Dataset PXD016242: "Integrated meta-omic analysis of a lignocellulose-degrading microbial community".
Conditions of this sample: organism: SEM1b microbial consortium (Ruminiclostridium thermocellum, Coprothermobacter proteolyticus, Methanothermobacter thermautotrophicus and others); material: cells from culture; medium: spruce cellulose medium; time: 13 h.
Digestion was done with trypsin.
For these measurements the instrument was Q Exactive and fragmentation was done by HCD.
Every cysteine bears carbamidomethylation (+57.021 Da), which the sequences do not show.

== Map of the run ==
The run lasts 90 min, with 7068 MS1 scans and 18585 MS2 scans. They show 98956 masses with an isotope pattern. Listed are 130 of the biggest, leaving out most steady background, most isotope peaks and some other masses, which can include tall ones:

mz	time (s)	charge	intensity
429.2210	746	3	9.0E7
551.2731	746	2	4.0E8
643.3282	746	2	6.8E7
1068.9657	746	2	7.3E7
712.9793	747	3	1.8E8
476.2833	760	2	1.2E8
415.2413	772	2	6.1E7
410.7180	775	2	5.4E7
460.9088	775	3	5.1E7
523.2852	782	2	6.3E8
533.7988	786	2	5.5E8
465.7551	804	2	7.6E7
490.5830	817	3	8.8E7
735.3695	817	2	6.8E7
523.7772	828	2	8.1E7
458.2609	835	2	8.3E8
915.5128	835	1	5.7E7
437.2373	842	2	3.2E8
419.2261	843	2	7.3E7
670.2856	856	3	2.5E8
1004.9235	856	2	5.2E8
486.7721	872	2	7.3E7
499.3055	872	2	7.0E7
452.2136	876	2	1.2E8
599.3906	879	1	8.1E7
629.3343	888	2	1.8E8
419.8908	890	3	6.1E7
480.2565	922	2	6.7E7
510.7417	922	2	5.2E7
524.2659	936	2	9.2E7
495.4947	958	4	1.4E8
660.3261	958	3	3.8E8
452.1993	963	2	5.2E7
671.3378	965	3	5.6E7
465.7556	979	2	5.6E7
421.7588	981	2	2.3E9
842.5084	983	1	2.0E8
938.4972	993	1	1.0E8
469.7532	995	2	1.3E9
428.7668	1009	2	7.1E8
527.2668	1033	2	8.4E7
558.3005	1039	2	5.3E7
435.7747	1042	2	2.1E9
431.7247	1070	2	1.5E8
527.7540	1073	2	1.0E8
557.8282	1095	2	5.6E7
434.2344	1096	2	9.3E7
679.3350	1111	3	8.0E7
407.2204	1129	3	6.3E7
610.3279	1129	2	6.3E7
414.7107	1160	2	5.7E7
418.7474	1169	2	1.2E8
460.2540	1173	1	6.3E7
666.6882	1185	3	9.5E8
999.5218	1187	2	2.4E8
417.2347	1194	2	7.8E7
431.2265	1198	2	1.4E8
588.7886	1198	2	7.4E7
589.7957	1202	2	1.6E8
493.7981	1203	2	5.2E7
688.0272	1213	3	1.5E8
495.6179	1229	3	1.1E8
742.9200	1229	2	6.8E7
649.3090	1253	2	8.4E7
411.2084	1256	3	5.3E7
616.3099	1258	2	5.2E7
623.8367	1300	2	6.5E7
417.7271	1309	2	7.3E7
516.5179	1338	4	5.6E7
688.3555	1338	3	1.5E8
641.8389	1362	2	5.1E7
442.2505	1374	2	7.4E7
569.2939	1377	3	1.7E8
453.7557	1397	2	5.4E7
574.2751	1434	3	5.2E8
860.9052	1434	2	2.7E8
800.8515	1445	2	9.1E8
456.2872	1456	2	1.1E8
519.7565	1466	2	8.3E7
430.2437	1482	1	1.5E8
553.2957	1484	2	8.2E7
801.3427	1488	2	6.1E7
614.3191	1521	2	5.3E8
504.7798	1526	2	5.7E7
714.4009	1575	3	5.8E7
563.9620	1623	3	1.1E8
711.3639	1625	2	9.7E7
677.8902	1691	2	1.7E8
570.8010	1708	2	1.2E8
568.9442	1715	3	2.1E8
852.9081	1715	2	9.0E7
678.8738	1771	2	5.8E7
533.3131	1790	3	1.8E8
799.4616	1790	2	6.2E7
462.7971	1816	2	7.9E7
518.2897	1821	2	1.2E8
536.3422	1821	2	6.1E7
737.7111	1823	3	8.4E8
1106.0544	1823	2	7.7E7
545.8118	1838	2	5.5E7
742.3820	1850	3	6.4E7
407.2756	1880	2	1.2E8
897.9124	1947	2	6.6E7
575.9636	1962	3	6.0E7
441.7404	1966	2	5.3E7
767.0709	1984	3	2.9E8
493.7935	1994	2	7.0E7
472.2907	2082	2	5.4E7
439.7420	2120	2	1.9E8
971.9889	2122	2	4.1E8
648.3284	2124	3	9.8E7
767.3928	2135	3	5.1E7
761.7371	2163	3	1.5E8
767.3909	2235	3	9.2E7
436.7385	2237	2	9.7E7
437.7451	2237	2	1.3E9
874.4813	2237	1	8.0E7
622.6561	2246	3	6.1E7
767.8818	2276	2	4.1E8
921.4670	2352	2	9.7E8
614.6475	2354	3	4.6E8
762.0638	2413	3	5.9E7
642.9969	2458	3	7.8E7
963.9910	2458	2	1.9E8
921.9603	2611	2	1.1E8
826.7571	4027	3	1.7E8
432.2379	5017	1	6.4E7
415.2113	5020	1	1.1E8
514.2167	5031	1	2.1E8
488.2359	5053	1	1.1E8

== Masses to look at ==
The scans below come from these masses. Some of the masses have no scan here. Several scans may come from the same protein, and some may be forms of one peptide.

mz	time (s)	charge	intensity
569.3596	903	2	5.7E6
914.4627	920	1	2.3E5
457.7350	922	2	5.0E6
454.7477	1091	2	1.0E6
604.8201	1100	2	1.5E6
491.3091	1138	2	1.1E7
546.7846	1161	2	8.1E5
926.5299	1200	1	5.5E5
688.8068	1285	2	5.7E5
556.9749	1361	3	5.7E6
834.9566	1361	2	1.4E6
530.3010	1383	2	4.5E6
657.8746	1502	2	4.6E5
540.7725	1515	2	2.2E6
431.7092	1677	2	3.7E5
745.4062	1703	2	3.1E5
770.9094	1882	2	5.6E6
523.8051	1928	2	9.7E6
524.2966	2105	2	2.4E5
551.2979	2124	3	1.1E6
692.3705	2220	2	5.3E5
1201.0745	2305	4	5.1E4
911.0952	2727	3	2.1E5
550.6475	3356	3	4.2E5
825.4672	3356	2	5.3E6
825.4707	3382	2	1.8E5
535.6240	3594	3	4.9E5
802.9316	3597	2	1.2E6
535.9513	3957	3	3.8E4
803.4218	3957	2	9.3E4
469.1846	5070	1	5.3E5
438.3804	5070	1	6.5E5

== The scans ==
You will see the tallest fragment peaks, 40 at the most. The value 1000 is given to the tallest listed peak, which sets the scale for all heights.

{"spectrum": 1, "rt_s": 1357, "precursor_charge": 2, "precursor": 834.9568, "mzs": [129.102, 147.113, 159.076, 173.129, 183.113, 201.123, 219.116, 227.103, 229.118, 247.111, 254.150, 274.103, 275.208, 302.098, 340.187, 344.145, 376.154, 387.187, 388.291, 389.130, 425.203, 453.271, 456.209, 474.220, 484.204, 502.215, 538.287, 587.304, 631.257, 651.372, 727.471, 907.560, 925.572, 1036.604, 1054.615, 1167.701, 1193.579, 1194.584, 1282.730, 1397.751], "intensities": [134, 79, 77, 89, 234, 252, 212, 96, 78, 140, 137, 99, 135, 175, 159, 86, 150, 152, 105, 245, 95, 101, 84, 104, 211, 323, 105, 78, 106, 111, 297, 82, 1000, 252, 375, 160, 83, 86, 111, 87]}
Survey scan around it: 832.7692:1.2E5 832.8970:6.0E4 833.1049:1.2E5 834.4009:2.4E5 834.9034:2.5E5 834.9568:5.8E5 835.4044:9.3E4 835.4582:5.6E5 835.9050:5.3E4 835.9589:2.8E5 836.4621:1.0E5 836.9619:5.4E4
Identified fragments:
- y_1-H2O, 129.102
- y_1, 147.113
- int. SA, 159.076
- a_2, 173.129
- b_2-H2O, 183.113
- b_2, 201.123
- int. EP, 227.103
- int. DI, 229.118
- b_3-H2O, 254.150
- int. SAD, 274.103
- y_2, 275.208
- int. ADD, 302.098
- int. IEP, 340.187
- int. DDI, 344.145
- b_4, 387.187
- y_3, 388.291
- int. SADD, 389.130
- int. EPTP, 425.203
- int. PEII, 453.271
- a_5, 474.220
- b_5-H2O, 484.204
- b_5, 502.215
- int. PTPEI, 538.287
- int. PTPEII, 651.372
- y_6, 727.471
- y_8-H2O, 907.560
- y_8, 925.572
- y_9-H2O, 1036.604
- y_9, 1054.615
- y_10, 1167.701
- y_11, 1282.730
- y_12, 1397.751
Candidates, best first:
1. LSADDIEPTPEIIKK - high, 99%
From: CheW protein (Cthe_0878, A3DDT3, Acetivibrio thermocellus)

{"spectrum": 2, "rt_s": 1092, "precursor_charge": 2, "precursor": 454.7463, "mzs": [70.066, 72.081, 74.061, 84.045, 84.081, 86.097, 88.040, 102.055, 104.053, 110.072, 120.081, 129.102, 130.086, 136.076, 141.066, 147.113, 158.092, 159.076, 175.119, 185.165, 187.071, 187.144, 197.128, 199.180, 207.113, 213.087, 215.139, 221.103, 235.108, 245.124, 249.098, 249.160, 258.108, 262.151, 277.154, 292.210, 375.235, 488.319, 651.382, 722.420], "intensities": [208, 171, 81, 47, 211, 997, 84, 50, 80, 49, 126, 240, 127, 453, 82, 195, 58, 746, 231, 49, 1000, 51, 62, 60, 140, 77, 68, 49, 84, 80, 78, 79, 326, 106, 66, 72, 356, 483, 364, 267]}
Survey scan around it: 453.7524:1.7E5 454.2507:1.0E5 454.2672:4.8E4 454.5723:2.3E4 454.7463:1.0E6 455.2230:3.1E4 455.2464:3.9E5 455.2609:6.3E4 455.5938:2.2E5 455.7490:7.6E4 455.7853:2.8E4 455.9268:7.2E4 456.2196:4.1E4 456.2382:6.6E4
Identified fragments:
- imm(L/I), 86.097
- a_1, 88.040
- imm(Y), 136.076
- y_1-NH3, 158.092
- a_2, 159.076
- y_1, 175.119
- b_2, 187.071
- int. AY-CO, 207.113
- int. AY, 235.108
- y_2-NH3, 245.124
- int. YI-CO, 249.160
- b_3, 258.108
- y_2, 262.151
- int. YI, 277.154
- y_3, 375.235
- y_4, 488.319
- y_5, 651.382
- y_6, 722.420
Candidates, best first:
1. DAAYIISR - high, 99%
From: GGGtGRT protein (Cthe_1767, A3DGA9, Acetivibrio thermocellus)

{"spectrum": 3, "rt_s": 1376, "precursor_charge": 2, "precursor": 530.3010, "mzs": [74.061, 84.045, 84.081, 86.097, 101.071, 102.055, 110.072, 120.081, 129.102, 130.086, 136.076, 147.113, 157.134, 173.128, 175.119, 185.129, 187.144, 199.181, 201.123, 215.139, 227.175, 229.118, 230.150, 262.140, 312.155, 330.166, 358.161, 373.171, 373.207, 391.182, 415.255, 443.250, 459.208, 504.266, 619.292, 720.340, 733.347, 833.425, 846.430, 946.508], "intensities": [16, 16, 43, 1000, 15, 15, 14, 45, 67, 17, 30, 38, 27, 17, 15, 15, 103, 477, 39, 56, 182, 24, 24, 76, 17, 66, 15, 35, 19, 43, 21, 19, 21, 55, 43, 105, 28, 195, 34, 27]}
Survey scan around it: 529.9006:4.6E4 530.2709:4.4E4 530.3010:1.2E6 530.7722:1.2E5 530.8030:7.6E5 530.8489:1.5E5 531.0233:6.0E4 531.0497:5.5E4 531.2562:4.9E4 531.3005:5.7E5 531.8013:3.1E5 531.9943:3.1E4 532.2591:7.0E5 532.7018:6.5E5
Identified fragments:
- imm(T), 74.061
- imm(E-H2O), 84.045
- imm(K-NH3), 84.081
- imm(L/I), 86.097
- imm(E), 102.055
- y_1-H2O, 129.102
- y_1-NH3, 130.086
- y_1, 147.113
- int. IT-CO, 187.144
- a_2, 199.181
- int. DI-CO, 201.123
- int. IT, 215.139
- b_2, 227.175
- int. DI, 229.118
- y_2, 262.140
- int. ITD-H2O, 312.155
- int. ITD, 330.166
- int. DIE, 358.161
- y_3-H2O, 373.171
- y_3, 391.182
- int. IITD, 443.250
- int. TDIE, 459.208
- y_4, 504.266
- y_5, 619.292
- y_6, 720.340
- y_7, 833.425
- y_8, 946.508
Candidates, best first:
1. IIITDIEDK - high, 99%
From: CheW protein (Cthe_0878, A3DDT3, Acetivibrio thermocellus)

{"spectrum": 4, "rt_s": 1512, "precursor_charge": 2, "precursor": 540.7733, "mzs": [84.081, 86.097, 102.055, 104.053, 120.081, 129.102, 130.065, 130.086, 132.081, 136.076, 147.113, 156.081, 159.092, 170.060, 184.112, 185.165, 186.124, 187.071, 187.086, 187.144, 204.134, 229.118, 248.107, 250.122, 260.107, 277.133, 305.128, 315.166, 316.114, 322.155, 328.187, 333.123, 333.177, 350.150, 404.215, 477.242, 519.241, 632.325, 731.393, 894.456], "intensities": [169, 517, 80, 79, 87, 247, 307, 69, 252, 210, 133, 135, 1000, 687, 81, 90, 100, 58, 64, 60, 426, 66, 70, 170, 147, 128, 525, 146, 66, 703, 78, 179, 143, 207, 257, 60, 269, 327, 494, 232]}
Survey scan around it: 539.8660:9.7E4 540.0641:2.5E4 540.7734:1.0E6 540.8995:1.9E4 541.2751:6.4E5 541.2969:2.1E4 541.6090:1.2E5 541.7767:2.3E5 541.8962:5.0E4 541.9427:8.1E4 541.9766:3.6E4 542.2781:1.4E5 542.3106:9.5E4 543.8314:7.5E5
Identified fragments:
- imm(K-NH3), 84.081
- imm(L/I), 86.097
- imm(E), 102.055
- y_1-H2O, 129.102
- y_1-NH3, 130.086
- imm(Y), 136.076
- y_1, 147.113
- imm(W), 159.092
- y_2-H2O, 186.124
- int. DA, 187.071
- y_2, 204.134
- int. ID, 229.118
- y_3-H2O, 315.166
- int. DAE, 316.114
- a_2, 322.155
- int. VID, 328.187
- y_3, 333.177
- b_2, 350.150
- y_4, 404.215
- y_5, 519.241
- y_6, 632.325
- y_7, 731.393
- y_8, 894.456
Candidates, best first:
1. WYVIDAEGK - high, 99%
From: Large ribosomal subunit protein uL13 (rplM, A0A1H2VJ62, Tepidimicrobium xylanilyticum)

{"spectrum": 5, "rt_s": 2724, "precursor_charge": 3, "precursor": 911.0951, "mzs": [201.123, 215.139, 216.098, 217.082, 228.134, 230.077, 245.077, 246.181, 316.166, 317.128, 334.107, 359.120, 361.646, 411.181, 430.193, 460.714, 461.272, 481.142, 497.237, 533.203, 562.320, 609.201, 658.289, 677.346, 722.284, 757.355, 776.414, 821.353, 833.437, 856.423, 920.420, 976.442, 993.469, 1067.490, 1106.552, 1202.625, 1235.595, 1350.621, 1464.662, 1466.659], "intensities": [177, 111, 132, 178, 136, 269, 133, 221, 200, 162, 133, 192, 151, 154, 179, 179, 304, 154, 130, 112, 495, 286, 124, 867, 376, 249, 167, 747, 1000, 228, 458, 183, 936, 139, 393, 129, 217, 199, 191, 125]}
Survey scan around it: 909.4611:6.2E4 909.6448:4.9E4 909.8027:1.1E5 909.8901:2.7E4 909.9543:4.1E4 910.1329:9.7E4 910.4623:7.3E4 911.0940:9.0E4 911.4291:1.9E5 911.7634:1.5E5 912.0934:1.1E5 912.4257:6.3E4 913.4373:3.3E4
Identified fragments:
- int. SL, 201.123
- int. SQ, 216.098
- int. DT, 217.082
- int. LN, 228.134
- int. ND, 230.077
- int. DE, 245.077
- y_2, 246.181
- int. CGV, 317.128
- b_3, 334.107
- int. NDE, 359.120
- int. SLND, 430.193
- y_4, 461.272
- b_4, 481.142
- y_9++, 497.237
- y_5, 562.320
- b_5, 609.201
- b_6-CH4SO, 658.289
- y_6, 677.346
- b_6, 722.284
- b_7-CH4SO, 757.355
- y_7, 776.414
- b_7, 821.353
- y_8, 833.437
- b_8-CH4SO, 856.423
- b_8, 920.420
- y_9-NH3, 976.442
- y_9, 993.469
- b_9, 1067.490
- y_10, 1106.552
- y_11, 1235.595
- y_12, 1350.621
- y_13, 1464.662
Candidates, best first:
1. M(ox)EGM(ox)QIVVFSLNDEICGVDTSQVK - high, 99%
From: CheW protein (Cthe_0878, A3DDT3, Acetivibrio thermocellus)

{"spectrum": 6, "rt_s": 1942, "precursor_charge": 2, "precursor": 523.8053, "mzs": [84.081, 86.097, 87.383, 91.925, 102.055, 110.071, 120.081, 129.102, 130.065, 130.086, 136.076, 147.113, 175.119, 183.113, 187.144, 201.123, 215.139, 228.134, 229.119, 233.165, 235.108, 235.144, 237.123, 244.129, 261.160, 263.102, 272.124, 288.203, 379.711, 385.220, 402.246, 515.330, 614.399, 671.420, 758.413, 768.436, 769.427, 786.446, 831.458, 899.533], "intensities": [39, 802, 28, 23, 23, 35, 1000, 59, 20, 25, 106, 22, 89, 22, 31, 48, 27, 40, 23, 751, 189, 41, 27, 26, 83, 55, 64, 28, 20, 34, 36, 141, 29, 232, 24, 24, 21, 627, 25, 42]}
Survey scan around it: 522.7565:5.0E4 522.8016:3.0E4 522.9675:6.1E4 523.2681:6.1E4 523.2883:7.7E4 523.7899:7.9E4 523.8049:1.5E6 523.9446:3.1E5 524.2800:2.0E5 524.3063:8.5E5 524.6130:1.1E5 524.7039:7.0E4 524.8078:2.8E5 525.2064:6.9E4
Identified fragments:
- imm(L/I), 86.097
- imm(F), 120.081
- y_1, 175.119
- int. ID-CO, 201.123
- int. IN, 228.134
- int. ID, 229.119
- a_2, 233.165
- b_2, 261.160
- int. DGV, 272.124
- y_2, 288.203
- y_3-NH3, 385.220
- y_3, 402.246
- y_4, 515.330
- y_5, 614.399
- y_6, 671.420
- y_7-H2O, 768.436
- y_7-NH3, 769.427
- y_7, 786.446
- y_8, 899.533
Candidates, best first:
1. FIDGVINLR - high, 99%
From: CheW protein (Cthe_0878, A3DDT3, Acetivibrio thermocellus)

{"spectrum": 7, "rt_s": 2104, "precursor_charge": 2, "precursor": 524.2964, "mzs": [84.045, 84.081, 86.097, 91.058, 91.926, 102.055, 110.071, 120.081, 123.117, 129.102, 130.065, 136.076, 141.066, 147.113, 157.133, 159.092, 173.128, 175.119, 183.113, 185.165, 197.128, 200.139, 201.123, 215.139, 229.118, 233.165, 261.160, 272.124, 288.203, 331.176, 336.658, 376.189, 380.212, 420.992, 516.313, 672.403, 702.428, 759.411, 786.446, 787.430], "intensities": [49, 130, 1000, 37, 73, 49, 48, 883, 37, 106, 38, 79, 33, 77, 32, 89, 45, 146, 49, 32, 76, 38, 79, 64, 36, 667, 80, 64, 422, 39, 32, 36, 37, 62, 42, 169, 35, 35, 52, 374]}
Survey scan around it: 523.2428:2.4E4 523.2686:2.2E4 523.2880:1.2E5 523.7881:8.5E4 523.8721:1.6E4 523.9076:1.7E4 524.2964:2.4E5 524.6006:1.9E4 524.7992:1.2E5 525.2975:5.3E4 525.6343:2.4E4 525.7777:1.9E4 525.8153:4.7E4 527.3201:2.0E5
Compared with scan 6, the neutral mass is about 0.98 Da heavier. Recurring here: that scan's b_2, y_1 and y_2. Moved by the same mass: that scan's y_4 to 516.313, y_6 to 672.403, y_7 to 787.430.
Identified fragments:
- imm(L/I), 86.097
- imm(F), 120.081
- y_1, 175.119
- int. ID-CO, 201.123
- int. ID, 229.118
- a_2, 233.165
- b_2, 261.160
- int. DGV, 272.124
- y_2, 288.203
- b_3, 376.189
- y_4, 516.313
- y_6, 672.403
- y_7, 787.430
Candidates, best first:
1. FIDGVIN(deam)LR - high, 98%
From: CheW protein (Cthe_0878, A3DDT3, Acetivibrio thermocellus)

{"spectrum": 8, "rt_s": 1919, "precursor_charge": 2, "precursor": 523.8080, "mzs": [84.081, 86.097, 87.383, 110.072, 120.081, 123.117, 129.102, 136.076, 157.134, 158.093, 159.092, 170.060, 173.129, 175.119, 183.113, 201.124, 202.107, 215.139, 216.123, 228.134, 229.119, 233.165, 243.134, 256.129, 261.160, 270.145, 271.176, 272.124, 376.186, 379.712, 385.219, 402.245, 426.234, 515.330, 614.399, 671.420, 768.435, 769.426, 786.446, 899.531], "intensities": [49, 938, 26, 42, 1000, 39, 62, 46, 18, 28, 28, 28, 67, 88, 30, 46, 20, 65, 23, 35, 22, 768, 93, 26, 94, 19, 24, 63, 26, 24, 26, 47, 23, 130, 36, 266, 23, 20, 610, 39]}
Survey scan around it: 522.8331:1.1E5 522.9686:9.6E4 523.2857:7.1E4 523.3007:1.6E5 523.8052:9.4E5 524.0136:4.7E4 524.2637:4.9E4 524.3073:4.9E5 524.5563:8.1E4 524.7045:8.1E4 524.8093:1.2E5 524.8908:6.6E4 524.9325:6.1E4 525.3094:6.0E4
The same precursor as scan 6 and at about the same time. Recurring here: scan 6's b_2, y_1, y_3, y_4, y_5, y_6, y_7 and y_8.
Identified fragments:
- imm(L/I), 86.097
- imm(F), 120.081
- y_1-NH3, 158.093
- y_1, 175.119
- int. ID-CO, 201.124
- int. IN, 228.134
- int. ID, 229.119
- a_2, 233.165
- b_2, 261.160
- y_2-NH3, 271.176
- int. DGV, 272.124
- b_3, 376.186
- y_3-NH3, 385.219
- y_3, 402.245
- y_4, 515.330
- y_5, 614.399
- y_6, 671.420
- y_7-H2O, 768.435
- y_7-NH3, 769.426
- y_7, 786.446
- y_8, 899.531
Candidates, best first:
1. FIDGVINLR - fairly high, 90%
From: CheW protein (Cthe_0878, A3DDT3, Acetivibrio thermocellus)

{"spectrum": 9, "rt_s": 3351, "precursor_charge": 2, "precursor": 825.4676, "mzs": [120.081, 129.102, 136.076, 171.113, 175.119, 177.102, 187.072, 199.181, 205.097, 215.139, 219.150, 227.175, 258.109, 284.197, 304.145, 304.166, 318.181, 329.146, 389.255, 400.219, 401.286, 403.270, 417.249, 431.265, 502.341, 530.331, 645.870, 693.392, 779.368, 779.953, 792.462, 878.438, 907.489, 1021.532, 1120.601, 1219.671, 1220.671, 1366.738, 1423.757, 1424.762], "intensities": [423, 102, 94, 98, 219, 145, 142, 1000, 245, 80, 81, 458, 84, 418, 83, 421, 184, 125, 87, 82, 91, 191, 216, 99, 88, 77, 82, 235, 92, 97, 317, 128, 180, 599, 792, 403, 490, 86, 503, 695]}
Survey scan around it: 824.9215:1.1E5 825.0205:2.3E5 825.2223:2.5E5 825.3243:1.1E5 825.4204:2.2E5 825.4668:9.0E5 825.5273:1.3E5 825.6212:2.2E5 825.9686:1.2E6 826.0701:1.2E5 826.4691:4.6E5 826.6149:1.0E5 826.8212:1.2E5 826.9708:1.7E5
Identified fragments:
- imm(F), 120.081
- imm(Y), 136.076
- int. IG, 171.113
- y_1, 175.119
- int. GF-CO, 177.102
- a_2, 199.181
- int. GF, 205.097
- b_2, 227.175
- b_3, 284.197
- int. GFV, 304.166
- int. IGF, 318.181
- int. VND, 329.146
- y_3, 401.286
- a_4, 403.270
- int. IGFV, 417.249
- b_4, 431.265
- a_5, 502.341
- b_5, 530.331
- y_5, 693.392
- y_6, 792.462
- y_7, 907.489
- y_8, 1021.532
- b_10, 1120.601
- y_10, 1219.671
- y_10 isotope, 1220.671
- y_11, 1366.738
- y_12, 1423.757
- y_12 isotope, 1424.762
Candidates, best first:
1. LIGFVVNDVYEIIR - high, 99%
From: CheW protein (Cthe_0878, A3DDT3, Acetivibrio thermocellus)

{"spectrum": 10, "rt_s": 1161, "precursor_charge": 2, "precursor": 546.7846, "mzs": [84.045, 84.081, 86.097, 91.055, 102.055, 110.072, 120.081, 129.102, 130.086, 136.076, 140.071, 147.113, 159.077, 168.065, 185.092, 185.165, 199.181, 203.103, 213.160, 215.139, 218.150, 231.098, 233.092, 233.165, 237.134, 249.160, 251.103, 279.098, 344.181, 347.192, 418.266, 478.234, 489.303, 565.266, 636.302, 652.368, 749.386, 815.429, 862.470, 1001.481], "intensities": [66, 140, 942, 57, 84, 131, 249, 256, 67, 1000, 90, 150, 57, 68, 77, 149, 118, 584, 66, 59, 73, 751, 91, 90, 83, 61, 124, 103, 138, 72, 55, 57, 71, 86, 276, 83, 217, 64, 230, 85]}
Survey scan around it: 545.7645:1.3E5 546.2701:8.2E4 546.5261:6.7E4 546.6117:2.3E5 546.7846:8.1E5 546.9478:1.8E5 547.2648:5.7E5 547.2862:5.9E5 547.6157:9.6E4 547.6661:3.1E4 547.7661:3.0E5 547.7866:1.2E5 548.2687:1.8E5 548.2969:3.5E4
Identified fragments:
- imm(E-H2O), 84.045
- imm(K-NH3), 84.081
- imm(L/I), 86.097
- imm(E), 102.055
- y_1-H2O, 129.102
- y_1-NH3, 130.086
- y_1, 147.113
- int. AS, 159.077
- a_2, 203.103
- b_2, 231.098
- b_3, 344.181
- y_3, 347.192
- y_4, 478.234
- y_5, 565.266
- y_6, 636.302
- y_7, 749.386
- y_8, 862.470
Candidates, best first:
1. TELIASMAEK - high, 99%
From: Histone family protein DNA-binding protein (Cthe_2657, A3DIS7, Acetivibrio thermocellus)

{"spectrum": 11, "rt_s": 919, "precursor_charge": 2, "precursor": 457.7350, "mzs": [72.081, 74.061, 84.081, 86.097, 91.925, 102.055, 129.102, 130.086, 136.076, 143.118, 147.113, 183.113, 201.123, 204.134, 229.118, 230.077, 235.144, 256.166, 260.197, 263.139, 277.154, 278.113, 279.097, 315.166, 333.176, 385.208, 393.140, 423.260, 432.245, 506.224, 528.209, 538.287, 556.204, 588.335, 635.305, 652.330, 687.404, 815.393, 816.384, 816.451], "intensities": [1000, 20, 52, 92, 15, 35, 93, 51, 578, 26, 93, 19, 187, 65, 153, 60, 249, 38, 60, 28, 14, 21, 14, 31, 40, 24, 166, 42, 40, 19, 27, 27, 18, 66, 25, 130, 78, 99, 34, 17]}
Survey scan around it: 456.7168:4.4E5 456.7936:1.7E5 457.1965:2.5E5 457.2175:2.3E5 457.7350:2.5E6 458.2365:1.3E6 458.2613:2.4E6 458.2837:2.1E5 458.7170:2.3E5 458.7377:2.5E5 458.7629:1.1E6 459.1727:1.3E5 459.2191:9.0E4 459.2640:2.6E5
Identified fragments:
- imm(V), 72.081
- imm(K-NH3), 84.081
- imm(L/I), 86.097
- y_1-H2O, 129.102
- y_1-NH3, 130.086
- imm(Y), 136.076
- y_1, 147.113
- int. ND, 230.077
- a_2, 235.144
- y_2, 260.197
- b_2, 263.139
- int. YL, 277.154
- int. YN, 278.113
- int. DY, 279.097
- int. YND, 393.140
- y_3, 423.260
- int. NDYL, 506.224
- y_4, 538.287
- int. YNDY, 556.204
- y_5-NH3, 635.305
- y_5, 652.330
- y_6, 815.393
Candidates, best first:
1. VYNDYLK - high, 99%
From: CheW protein (Cthe_0878, A3DDT3, Acetivibrio thermocellus)

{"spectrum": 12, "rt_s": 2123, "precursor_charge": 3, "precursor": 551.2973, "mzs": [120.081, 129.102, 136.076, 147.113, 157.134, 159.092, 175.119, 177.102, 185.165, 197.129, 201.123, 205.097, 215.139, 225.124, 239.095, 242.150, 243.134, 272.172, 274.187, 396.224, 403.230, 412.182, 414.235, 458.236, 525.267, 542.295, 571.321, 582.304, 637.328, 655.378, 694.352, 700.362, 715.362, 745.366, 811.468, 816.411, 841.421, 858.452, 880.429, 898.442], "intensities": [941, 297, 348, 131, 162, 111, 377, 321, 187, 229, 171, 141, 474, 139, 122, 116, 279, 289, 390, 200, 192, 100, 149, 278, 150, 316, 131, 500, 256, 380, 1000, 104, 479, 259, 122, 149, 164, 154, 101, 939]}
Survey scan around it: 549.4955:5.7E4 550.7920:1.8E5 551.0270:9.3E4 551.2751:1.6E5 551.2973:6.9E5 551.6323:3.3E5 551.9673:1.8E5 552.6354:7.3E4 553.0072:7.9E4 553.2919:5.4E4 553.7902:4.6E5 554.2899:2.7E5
Identified fragments:
- imm(F), 120.081
- y_1, 175.119
- int. GF-CO, 177.102
- int. GF, 205.097
- int. IQ, 242.150
- y_2, 274.187
- b_4-H2O, 396.224
- y_3, 403.230
- b_4, 414.235
- b_5-NH3, 525.267
- b_5, 542.295
- y_5, 637.328
- b_6, 655.378
- y_6, 694.352
- b_8, 811.468
- y_7, 841.421
- y_8-H2O, 880.429
- y_8, 898.442
Candidates, best first:
1. GDKIQLVGFGSFEVR - high, 99%
From: Histone family protein DNA-binding protein (Cthe_2657, A3DIS7, Acetivibrio thermocellus)

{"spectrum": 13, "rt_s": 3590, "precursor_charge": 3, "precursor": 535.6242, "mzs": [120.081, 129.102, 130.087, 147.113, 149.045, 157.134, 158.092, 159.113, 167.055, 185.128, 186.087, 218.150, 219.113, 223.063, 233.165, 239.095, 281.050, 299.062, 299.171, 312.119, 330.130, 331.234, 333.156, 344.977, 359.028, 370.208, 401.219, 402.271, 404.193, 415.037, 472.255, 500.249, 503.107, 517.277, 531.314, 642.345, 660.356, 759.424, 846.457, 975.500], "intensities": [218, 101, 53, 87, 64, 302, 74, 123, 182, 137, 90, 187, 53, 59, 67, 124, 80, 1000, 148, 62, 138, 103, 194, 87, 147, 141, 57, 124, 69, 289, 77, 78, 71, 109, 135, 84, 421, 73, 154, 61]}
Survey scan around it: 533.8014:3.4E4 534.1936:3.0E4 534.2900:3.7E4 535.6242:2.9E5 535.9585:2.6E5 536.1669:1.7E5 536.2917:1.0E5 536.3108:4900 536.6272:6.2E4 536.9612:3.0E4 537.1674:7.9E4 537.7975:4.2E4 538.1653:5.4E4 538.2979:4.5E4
Identified fragments:
- imm(F), 120.081
- y_1-H2O, 129.102
- y_1-NH3, 130.087
- y_1, 147.113
- a_2, 157.134
- int. NA-CO, 158.092
- b_2, 185.128
- int. NA, 186.087
- y_2, 218.150
- int. AF, 219.113
- b_3, 299.171
- int. EEA-H2O, 312.119
- int. EEA, 330.130
- y_3, 331.234
- int. NAF, 333.156
- b_4, 370.208
- y_4, 402.271
- b_5-NH3, 500.249
- b_5, 517.277
- y_5, 531.314
- y_6-H2O, 642.345
- y_6, 660.356
- y_7, 759.424
- y_8, 846.457
- y_9, 975.500
Candidates, best first:
1. ALNAFIESVEEALAK - high, 99%
From: Histone family protein DNA-binding protein (Cthe_2657, A3DIS7, Acetivibrio thermocellus)

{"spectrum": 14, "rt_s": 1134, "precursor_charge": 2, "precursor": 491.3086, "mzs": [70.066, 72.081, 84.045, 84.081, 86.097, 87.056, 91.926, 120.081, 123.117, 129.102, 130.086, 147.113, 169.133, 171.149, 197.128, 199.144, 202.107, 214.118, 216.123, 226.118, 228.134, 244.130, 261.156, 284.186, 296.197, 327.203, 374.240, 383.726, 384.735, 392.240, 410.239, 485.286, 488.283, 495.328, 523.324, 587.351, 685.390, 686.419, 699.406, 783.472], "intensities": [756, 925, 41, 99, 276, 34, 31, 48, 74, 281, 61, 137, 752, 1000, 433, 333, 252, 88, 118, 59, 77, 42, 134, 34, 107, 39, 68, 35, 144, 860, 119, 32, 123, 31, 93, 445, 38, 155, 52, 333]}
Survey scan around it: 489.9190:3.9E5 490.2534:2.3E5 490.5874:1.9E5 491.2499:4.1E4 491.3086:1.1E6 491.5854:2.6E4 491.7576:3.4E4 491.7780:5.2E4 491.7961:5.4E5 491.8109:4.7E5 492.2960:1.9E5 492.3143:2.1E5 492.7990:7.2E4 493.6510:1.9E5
Identified fragments:
- imm(P), 70.066
- imm(V), 72.081
- imm(K-NH3), 84.081
- imm(L/I), 86.097
- imm(N), 87.056
- y_1-H2O, 129.102
- y_1-NH3, 130.086
- y_1, 147.113
- int. VP-CO, 169.133
- a_2, 171.149
- int. VP, 197.128
- b_2, 199.144
- int. VN, 214.118
- int. NL, 228.134
- y_2-NH3, 244.130
- y_2, 261.156
- b_3, 296.197
- int. VNL, 327.203
- y_3, 374.240
- y_7-NH3++, 383.726
- y_7++, 392.240
- int. PVVN, 410.239
- y_4, 488.283
- int. PVVNL, 523.324
- y_5, 587.351
- y_6, 686.419
- y_7, 783.472
Candidates, best first:
1. VVPVVNLNK - high, 99%
From: CheW protein (Cthe_0878, A3DDT3, Acetivibrio thermocellus)

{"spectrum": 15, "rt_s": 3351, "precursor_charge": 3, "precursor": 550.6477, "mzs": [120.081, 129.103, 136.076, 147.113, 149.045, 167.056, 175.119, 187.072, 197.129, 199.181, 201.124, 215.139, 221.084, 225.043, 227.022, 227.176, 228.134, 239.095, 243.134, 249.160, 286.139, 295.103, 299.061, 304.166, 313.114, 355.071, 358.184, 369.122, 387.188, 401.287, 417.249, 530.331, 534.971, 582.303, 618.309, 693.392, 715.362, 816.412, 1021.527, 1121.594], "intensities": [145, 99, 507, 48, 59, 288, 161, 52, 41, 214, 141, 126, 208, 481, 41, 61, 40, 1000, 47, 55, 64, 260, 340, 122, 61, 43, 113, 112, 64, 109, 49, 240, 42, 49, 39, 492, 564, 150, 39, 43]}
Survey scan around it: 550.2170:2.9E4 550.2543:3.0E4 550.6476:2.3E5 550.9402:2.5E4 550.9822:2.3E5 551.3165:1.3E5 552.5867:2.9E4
Same neutral mass as scan 9, at another charge and at about the same time. The peaks in common include scan 9's b_2, b_5, y_1, y_3, y_5 and y_8.
Identified fragments:
- imm(F), 120.081
- imm(Y), 136.076
- y_1, 175.119
- a_2, 199.181
- b_2, 227.176
- int. GFV, 304.166
- y_3, 401.287
- int. IGFV, 417.249
- b_5, 530.331
- y_5, 693.392
- y_8, 1021.527
Candidates, best first:
1. LIGFVVNDVYEIIR - fairly high, 90%
From: CheW protein (Cthe_0878, A3DDT3, Acetivibrio thermocellus)

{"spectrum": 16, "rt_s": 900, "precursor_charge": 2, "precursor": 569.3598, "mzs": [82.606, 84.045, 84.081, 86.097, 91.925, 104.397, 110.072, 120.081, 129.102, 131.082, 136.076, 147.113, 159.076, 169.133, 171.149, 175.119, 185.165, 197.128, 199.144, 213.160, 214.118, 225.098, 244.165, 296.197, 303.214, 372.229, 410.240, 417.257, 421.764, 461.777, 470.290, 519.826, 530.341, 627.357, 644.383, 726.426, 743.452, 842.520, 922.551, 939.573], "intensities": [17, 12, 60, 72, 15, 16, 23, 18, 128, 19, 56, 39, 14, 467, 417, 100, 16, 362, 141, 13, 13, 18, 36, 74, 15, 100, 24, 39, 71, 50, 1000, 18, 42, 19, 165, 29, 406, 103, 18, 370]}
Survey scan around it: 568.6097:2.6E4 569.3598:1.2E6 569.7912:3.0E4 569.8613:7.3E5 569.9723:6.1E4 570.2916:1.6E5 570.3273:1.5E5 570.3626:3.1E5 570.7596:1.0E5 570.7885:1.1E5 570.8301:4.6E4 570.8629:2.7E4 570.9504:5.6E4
Relative to scan 14, this peptide measures about 156.10 Da heavier. Shared peaks include that scan's b_2 and b_3. Shifted by that mass: that scan's y_1 to 303.214 (y_2 here), y_2 to 417.257 (y_3 here), y_3 to 530.341 (y_4 here), y_4 to 644.383 (y_5 here), y_5 to 743.452 (y_6 here).
Identified fragments:
- imm(K-NH3), 84.081
- imm(L/I), 86.097
- int. VP-CO, 169.133
- a_2, 171.149
- y_1, 175.119
- int. VP, 197.128
- b_2, 199.144
- int. VN, 214.118
- b_3, 296.197
- y_2, 303.214
- y_6++, 372.229
- int. PVVN, 410.240
- y_3, 417.257
- y_7++, 421.764
- y_8-NH3++, 461.777
- y_8++, 470.290
- y_9++, 519.826
- y_4, 530.341
- y_5-NH3, 627.357
- y_5, 644.383
- y_6-NH3, 726.426
- y_6, 743.452
- y_7, 842.520
- y_8-NH3, 922.551
- y_8, 939.573
Candidates, best first:
1. VVPVVNLNKR - high, 99%
From: CheW protein (Cthe_0878, A3DDT3, Acetivibrio thermocellus)

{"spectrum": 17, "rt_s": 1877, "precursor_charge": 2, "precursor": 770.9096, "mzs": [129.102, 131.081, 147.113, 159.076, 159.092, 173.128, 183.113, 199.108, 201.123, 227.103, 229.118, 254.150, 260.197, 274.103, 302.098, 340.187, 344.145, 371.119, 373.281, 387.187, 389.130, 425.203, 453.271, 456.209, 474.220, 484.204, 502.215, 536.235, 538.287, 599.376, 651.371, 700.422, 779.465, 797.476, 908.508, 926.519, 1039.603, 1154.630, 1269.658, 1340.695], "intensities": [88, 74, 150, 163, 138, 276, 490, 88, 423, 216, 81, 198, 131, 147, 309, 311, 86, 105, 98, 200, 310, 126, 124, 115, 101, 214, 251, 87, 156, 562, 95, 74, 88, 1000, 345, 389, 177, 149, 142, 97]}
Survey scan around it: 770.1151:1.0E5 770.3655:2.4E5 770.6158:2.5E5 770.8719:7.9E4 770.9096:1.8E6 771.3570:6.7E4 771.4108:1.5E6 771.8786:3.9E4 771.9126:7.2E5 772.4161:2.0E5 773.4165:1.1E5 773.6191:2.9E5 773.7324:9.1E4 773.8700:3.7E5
Relative to scan 1, the neutral mass is about 128.09 Da lighter. The peaks in common include scan 1's b_2, b_4, b_5 and y_1. Moved by the same mass: that scan's y_3 to 260.197 (y_2 here), y_6 to 599.376 (y_5 here), y_8 to 797.476 (y_7 here), y_9 to 926.519 (y_8 here), y_10 to 1039.603 (y_9 here).
Identified fragments:
- y_1-H2O, 129.102
- int. SA-CO, 131.081
- y_1, 147.113
- int. SA, 159.076
- a_2, 173.128
- b_2-H2O, 183.113
- int. PT, 199.108
- b_2, 201.123
- int. EP, 227.103
- int. DI, 229.118
- b_3-H2O, 254.150
- y_2, 260.197
- int. SAD, 274.103
- int. ADD, 302.098
- int. IEP, 340.187
- int. DDI, 344.145
- y_3, 373.281
- b_4, 387.187
- int. SADD, 389.130
- int. EPTP, 425.203
- int. PEII, 453.271
- a_5, 474.220
- b_5-H2O, 484.204
- b_5, 502.215
- int. PTPEI, 538.287
- y_5, 599.376
- int. PTPEII, 651.371
- y_6, 700.422
- y_7-H2O, 779.465
- y_7, 797.476
- y_8-H2O, 908.508
- y_8, 926.519
- y_9, 1039.603
- y_10, 1154.630
- y_11, 1269.658
- y_12, 1340.695
Candidates, best first:
1. LSADDIEPTPEIIK - high, 99%
From: CheW protein (Cthe_0878, A3DDT3, Acetivibrio thermocellus)

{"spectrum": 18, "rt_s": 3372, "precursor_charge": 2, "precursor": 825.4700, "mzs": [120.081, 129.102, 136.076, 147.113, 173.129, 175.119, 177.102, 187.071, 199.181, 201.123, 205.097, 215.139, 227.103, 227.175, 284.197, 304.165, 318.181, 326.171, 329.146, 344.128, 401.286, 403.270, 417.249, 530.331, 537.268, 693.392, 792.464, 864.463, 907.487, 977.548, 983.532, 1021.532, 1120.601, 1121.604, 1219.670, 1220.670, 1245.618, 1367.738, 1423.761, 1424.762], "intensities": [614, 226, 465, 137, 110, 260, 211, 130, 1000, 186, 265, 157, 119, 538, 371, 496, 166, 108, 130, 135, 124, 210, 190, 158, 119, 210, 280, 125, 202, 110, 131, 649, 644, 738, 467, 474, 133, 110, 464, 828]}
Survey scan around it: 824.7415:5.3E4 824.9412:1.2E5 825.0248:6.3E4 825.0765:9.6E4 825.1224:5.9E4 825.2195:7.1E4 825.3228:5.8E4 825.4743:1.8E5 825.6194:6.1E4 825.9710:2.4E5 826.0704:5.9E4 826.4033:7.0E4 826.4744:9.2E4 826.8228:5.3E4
The same neutral mass as scan 15, in a different charge state and at about the same time. The peaks in common include that scan's b_2, b_5, y_1, y_3, y_5 and y_8.
Identified fragments:
- imm(F), 120.081
- imm(Y), 136.076
- y_1, 175.119
- int. GF-CO, 177.102
- a_2, 199.181
- int. GF, 205.097
- b_2, 227.175
- b_3, 284.197
- int. GFV, 304.165
- int. IGF, 318.181
- int. VND, 329.146
- y_3, 401.286
- int. IGFV, 417.249
- b_5, 530.331
- y_5, 693.392
- y_6, 792.464
- y_7, 907.487
- y_8, 1021.532
- b_10, 1120.601
- b_10 isotope, 1121.604
- y_10, 1219.670
- y_10 isotope, 1220.670
- y_12, 1423.761
Candidates, best first:
1. LIGFVVNDVYEIIR - high, 99%
From: CheW protein (Cthe_0878, A3DDT3, Acetivibrio thermocellus)

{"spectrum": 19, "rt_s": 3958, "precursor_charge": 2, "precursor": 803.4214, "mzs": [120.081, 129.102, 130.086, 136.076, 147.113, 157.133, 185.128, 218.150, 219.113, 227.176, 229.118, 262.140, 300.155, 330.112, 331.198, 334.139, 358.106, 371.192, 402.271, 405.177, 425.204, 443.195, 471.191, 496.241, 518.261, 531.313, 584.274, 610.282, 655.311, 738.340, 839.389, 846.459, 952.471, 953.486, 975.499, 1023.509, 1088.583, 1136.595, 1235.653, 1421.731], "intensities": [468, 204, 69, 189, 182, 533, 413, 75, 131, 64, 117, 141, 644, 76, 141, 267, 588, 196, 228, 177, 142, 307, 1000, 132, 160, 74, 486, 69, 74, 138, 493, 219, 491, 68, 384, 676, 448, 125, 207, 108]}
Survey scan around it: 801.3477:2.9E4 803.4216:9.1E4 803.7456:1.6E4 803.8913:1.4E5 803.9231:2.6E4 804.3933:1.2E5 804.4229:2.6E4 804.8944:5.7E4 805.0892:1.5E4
Against scan 13, this peptide measures about 0.98 Da heavier. Recurring here: that scan's b_2, y_1, y_2, y_4, y_5, y_8 and y_9. Moved by the same mass: that scan's b_3 to 300.155, b_4 to 371.192, b_5 to 518.261.
Identified fragments:
- imm(F), 120.081
- y_1-H2O, 129.102
- y_1-NH3, 130.086
- y_1, 147.113
- a_2, 157.133
- b_2, 185.128
- y_2, 218.150
- int. AF, 219.113
- int. LN(deam), 229.118
- b_3, 300.155
- int. N(deam)AF, 334.139
- b_4, 371.192
- y_4, 402.271
- b_5, 518.261
- y_5, 531.313
- y_8, 846.459
- y_9, 975.499
- y_10, 1088.583
- y_11, 1235.653
Candidates, best first:
1. ALN(deam)AFIESVEEALAK - high, 99%
From: Histone family protein DNA-binding protein (Cthe_2657, A3DIS7, Acetivibrio thermocellus)

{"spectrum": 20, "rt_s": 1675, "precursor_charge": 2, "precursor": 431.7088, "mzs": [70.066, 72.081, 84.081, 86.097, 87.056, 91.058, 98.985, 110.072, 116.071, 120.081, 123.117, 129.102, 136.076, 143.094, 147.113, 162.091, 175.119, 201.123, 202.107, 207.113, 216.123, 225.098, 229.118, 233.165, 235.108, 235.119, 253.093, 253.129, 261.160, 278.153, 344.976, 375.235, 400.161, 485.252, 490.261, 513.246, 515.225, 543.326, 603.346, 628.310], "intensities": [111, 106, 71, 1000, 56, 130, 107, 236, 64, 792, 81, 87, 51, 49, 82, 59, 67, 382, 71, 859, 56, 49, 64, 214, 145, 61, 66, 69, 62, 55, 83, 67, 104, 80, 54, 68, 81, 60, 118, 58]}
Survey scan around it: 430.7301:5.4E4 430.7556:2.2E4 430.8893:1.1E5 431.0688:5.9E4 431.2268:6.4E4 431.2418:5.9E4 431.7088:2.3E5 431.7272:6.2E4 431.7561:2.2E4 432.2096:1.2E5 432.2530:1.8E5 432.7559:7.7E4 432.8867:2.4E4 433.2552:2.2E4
Identified fragments:
- imm(P), 70.066
- imm(L/I), 86.097
- imm(H), 110.072
- y_1, 116.071
- imm(F), 120.081
- a_2, 207.113
- int. DH-CO, 225.098
- int. FL-CO, 233.165
- b_2, 235.108
- y_2-H2O, 235.119
- int. DH, 253.093
- y_2, 253.129
- int. FL, 261.160
- int. FDH, 400.161
- int. LFDH, 513.246
- y_4, 515.225
- y_5, 628.310
Candidates, best first:
1. SFLFDHP - fairly high, 90%
From: DUF218 domain-containing protein (Cst_c07660, L7VI98, Thermoclostridium stercorarium)

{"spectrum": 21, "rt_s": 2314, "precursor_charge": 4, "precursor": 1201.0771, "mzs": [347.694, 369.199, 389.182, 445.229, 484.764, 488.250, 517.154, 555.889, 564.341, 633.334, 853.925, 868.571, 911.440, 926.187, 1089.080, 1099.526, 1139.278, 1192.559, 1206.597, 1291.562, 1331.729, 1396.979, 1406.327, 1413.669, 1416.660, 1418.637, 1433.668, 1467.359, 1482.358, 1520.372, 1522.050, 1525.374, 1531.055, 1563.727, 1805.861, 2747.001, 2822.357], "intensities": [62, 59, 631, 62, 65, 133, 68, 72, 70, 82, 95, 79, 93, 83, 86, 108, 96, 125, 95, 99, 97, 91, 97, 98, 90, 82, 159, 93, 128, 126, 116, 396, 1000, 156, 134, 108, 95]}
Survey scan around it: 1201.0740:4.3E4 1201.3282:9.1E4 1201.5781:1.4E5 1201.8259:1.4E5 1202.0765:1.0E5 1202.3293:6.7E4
Identified fragments: no assignments
Candidates, best first: unknown

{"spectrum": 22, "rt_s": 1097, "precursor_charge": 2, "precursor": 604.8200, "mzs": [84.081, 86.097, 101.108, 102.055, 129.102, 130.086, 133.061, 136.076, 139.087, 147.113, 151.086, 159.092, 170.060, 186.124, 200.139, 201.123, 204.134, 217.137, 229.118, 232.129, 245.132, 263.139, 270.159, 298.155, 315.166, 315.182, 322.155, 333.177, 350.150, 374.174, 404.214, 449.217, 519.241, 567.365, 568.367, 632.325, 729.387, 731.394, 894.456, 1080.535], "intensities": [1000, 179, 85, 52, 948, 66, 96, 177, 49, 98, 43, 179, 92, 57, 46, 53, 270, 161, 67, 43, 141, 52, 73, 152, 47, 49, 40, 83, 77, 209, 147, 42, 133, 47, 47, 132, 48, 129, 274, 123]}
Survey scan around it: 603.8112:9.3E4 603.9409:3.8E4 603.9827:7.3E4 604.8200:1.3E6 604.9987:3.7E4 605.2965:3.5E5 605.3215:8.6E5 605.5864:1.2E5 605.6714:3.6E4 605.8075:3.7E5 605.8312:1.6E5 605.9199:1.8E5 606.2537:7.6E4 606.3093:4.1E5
Against scan 4, this peptide measures about 128.09 Da heavier. Shared peaks include that scan's y_1, y_2, y_3, y_4, y_5, y_6, y_7 and y_8.
Identified fragments:
- imm(K-NH3), 84.081
- imm(L/I), 86.097
- a_1, 101.108
- imm(E), 102.055
- y_1-H2O, 129.102
- y_1-NH3, 130.086
- imm(Y), 136.076
- y_1, 147.113
- imm(W), 159.092
- y_2-H2O, 186.124
- int. ID-CO, 201.123
- y_2, 204.134
- int. ID, 229.118
- int. YV, 263.139
- b_2-NH3, 298.155
- y_3-H2O, 315.166
- b_2, 315.182
- int. WY-CO, 322.155
- y_3, 333.177
- int. WY, 350.150
- y_4, 404.214
- int. WYV, 449.217
- y_5, 519.241
- y_6, 632.325
- y_7, 731.394
- y_8, 894.456
- y_9, 1080.535
Candidates, best first:
1. KWYVIDAEGK - high, 99%
From: Large ribosomal subunit protein uL13 (rplM, A0A1H2VJ62, Tepidimicrobium xylanilyticum)

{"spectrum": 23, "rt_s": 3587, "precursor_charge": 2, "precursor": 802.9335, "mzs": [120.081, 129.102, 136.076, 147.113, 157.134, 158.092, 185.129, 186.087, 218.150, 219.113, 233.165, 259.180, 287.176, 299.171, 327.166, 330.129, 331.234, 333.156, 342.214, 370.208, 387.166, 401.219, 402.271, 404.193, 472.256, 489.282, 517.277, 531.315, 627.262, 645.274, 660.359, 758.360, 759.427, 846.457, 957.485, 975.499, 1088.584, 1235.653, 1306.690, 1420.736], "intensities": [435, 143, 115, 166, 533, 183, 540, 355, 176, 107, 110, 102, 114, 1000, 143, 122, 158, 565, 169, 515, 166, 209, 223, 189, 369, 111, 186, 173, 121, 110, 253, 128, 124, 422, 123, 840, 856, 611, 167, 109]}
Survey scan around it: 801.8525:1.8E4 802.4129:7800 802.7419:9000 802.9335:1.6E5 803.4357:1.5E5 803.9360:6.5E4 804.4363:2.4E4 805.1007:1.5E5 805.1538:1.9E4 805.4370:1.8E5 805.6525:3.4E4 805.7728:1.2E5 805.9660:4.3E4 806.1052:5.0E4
The same neutral mass as scan 13, at another charge and at about the same time. Recurring here: scan 13's y_2, y_3, y_4, y_5, y_6, y_7, y_8 and y_9.
Identified fragments:
- imm(F), 120.081
- y_1-H2O, 129.102
- y_1, 147.113
- a_2, 157.134
- int. NA-CO, 158.092
- b_2, 185.129
- int. NA, 186.087
- y_2, 218.150
- int. AF, 219.113
- b_3, 299.171
- int. EEA, 330.129
- y_3, 331.234
- int. NAF, 333.156
- a_4, 342.214
- b_4, 370.208
- y_4, 402.271
- a_5, 489.282
- b_5, 517.277
- y_5, 531.315
- y_6, 660.359
- y_7, 759.427
- y_8, 846.457
- y_9-H2O, 957.485
- y_9, 975.499
- y_10, 1088.584
- y_11, 1235.653
- y_12, 1306.690
- y_13, 1420.736
Candidates, best first:
1. ALNAFIESVEEALAK - high, 99%
From: Histone family protein DNA-binding protein (Cthe_2657, A3DIS7, Acetivibrio thermocellus)

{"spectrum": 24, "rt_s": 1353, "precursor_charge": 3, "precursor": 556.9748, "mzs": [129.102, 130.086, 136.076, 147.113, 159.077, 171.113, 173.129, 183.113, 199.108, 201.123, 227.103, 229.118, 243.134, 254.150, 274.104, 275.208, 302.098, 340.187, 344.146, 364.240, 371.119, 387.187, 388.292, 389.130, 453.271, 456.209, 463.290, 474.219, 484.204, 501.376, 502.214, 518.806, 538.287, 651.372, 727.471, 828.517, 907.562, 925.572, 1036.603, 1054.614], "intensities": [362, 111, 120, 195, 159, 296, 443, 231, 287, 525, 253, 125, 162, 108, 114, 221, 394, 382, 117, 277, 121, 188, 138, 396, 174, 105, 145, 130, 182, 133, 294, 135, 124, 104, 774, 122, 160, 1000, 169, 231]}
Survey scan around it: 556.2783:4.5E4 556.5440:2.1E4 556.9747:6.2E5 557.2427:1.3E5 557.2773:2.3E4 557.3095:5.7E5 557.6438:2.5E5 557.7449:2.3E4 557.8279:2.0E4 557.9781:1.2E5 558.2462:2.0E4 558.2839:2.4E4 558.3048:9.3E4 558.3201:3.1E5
The same neutral mass as scan 1, in a different charge state and at about the same time. The peaks in common include that scan's b_4, b_5, y_1, y_2, y_3, y_6, y_8 and y_9.
Identified fragments:
- y_1-H2O, 129.102
- y_1-NH3, 130.086
- y_1, 147.113
- int. SA, 159.077
- int. PT-CO, 171.113
- a_2, 173.129
- b_2-H2O, 183.113
- int. PT, 199.108
- b_2, 201.123
- int. EP, 227.103
- int. DI, 229.118
- int. IE, 243.134
- b_3-H2O, 254.150
- int. SAD, 274.104
- y_2, 275.208
- int. ADD, 302.098
- int. IEP, 340.187
- int. DDI, 344.146
- y_6++, 364.240
- b_4, 387.187
- y_3, 388.292
- int. SADD, 389.130
- int. PEII, 453.271
- y_8++, 463.290
- a_5, 474.219
- b_5-H2O, 484.204
- y_4, 501.376
- b_5, 502.214
- y_9-H2O++, 518.806
- int. PTPEI, 538.287
- int. PTPEII, 651.372
- y_6, 727.471
- y_7, 828.517
- y_8-H2O, 907.562
- y_8, 925.572
- y_9-H2O, 1036.603
- y_9, 1054.614
Candidates, best first:
1. LSADDIEPTPEIIKK - high, 99%
From: CheW protein (Cthe_0878, A3DDT3, Acetivibrio thermocellus)

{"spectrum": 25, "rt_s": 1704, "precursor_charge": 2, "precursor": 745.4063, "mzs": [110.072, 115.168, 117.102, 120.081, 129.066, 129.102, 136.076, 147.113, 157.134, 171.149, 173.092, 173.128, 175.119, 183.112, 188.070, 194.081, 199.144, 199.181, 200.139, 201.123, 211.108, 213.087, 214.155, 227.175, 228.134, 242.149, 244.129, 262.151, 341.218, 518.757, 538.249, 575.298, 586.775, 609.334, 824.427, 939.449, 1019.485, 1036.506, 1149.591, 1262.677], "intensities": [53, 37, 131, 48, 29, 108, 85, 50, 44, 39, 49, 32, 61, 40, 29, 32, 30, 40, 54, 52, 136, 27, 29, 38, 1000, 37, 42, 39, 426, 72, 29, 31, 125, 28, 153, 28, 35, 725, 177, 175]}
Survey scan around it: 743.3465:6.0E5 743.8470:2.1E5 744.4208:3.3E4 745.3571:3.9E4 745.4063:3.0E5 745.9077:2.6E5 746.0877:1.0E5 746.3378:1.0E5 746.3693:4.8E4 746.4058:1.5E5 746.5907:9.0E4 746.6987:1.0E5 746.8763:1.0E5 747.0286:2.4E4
Identified fragments:
- imm(Y), 136.076
- int. TA, 173.092
- int. IS-CO, 173.128
- y_1, 175.119
- int. IS-H2O, 183.112
- int. IL-CO, 199.181
- a_2, 200.139
- int. IS, 201.123
- b_2-NH3, 211.108
- int. PD, 213.087
- int. QI-CO, 214.155
- int. IL, 227.175
- b_2, 228.134
- int. QI, 242.149
- y_2, 262.151
- b_3, 341.218
- y_9++, 518.757
- y_10++, 575.298
- y_5, 609.334
- y_7, 824.427
- y_8, 939.449
- y_9-NH3, 1019.485
- y_9, 1036.506
- y_10, 1149.591
- y_11, 1262.677
Candidates, best first:
1. VQILPDNTAYISR - high, 99%
From: GCN5-related N-acetyltransferase (Cthe_1870, A3DGL2, Acetivibrio thermocellus)

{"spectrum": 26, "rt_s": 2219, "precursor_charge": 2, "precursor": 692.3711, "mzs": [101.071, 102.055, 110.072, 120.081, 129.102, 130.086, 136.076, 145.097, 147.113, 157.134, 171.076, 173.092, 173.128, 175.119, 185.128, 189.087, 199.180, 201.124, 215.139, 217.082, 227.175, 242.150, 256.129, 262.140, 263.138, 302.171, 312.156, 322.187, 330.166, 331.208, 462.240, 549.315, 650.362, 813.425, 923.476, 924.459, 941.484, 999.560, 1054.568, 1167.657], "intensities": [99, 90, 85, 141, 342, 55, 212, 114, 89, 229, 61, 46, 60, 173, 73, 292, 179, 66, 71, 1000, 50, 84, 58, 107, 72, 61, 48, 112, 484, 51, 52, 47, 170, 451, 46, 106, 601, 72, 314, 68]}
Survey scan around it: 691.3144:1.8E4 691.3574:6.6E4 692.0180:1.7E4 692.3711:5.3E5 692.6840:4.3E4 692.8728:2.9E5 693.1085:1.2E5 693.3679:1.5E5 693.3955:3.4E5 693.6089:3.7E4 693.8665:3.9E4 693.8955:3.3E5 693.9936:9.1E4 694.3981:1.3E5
Identified fragments:
- imm(Q), 101.071
- imm(E), 102.055
- imm(F), 120.081
- imm(Y), 136.076
- y_1, 175.119
- a_2, 189.087
- int. II-CO, 199.180
- b_2, 217.082
- int. II, 227.175
- int. IQ, 242.150
- a_3, 302.171
- b_3-H2O, 312.156
- y_2, 322.187
- b_3, 330.166
- y_7-H2O++, 462.240
- y_4, 549.315
- y_5, 650.362
- y_6, 813.425
- y_7-H2O, 923.476
- y_7-NH3, 924.459
- y_7, 941.484
- y_8, 1054.568
- y_9, 1167.657
Candidates, best first:
1. SEIIQYTNIFR - high, 99%
From: Probable acetolactate synthase small subunit (ilvH, O27492, Methanothermobacter thermautotrophicus)

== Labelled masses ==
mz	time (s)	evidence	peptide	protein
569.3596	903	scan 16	VVPVVNLNKR	CheW protein (A3DDT3)
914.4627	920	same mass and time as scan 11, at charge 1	VYNDYLK	CheW protein (A3DDT3)
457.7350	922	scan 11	VYNDYLK	CheW protein (A3DDT3)
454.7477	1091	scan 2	DAAYIISR	GGGtGRT protein (A3DGA9)
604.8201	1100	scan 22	KWYVIDAEGK	rplM
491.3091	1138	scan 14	VVPVVNLNK	CheW protein (A3DDT3)
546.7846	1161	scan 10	TELIASMAEK	Histone family protein DNA-binding protein (A3DIS7)
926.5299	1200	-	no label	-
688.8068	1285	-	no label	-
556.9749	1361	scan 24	LSADDIEPTPEIIKK	CheW protein (A3DDT3)
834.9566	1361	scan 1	LSADDIEPTPEIIKK	CheW protein (A3DDT3)
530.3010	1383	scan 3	IIITDIEDK	CheW protein (A3DDT3)
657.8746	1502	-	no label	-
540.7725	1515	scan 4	WYVIDAEGK	rplM
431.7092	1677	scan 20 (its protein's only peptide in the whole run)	SFLFDHP	DUF218 domain-containing protein (L7VI98) (rests on one peptide)
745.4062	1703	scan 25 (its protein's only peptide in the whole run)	VQILPDNTAYISR	GCN5-related N-acetyltransferase (A3DGL2) (rests on one peptide)
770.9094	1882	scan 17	LSADDIEPTPEIIK	CheW protein (A3DDT3)
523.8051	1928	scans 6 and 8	FIDGVINLR	CheW protein (A3DDT3)
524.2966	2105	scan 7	FIDGVIN(deam)LR	CheW protein (A3DDT3)
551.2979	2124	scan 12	GDKIQLVGFGSFEVR	Histone family protein DNA-binding protein (A3DIS7)
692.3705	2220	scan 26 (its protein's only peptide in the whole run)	SEIIQYTNIFR	ilvH (rests on one peptide)
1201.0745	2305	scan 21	no label	-
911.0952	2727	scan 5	M(ox)EGM(ox)QIVVFSLNDEICGVDTSQVK	CheW protein (A3DDT3)
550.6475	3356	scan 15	LIGFVVNDVYEIIR	CheW protein (A3DDT3)
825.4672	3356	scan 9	LIGFVVNDVYEIIR	CheW protein (A3DDT3)
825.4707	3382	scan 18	LIGFVVNDVYEIIR	CheW protein (A3DDT3)
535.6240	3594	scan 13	ALNAFIESVEEALAK	Histone family protein DNA-binding protein (A3DIS7)
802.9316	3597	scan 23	ALNAFIESVEEALAK	Histone family protein DNA-binding protein (A3DIS7)
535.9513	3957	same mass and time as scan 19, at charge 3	ALN(deam)AFIESVEEALAK	Histone family protein DNA-binding protein (A3DIS7)
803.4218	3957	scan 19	ALN(deam)AFIESVEEALAK	Histone family protein DNA-binding protein (A3DIS7)
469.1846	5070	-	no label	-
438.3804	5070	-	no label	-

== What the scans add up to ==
- Scans 1, 3, 5, 6, 7, 8, 9, 11, 14, 15, 16, 17, 18 and 24: 9 peptides of CheW protein (Cthe_0878, A3DDT3, Acetivibrio thermocellus). These scans cover residues 1-24, 41-49, 52-61 and 75-119 of its 192 residues.
- Scans 4 and 22: 2 peptides of Large ribosomal subunit protein uL13 (rplM, A0A1H2VJ62, Tepidimicrobium xylanilyticum). These scans cover residues 14-23 of its 142 residues.
- Scans 10, 12, 13, 19 and 23: 3 peptides of Histone family protein DNA-binding protein (Cthe_2657, A3DIS7, Acetivibrio thermocellus). These scans cover residues 4-13 and 24-53 of its 91 residues.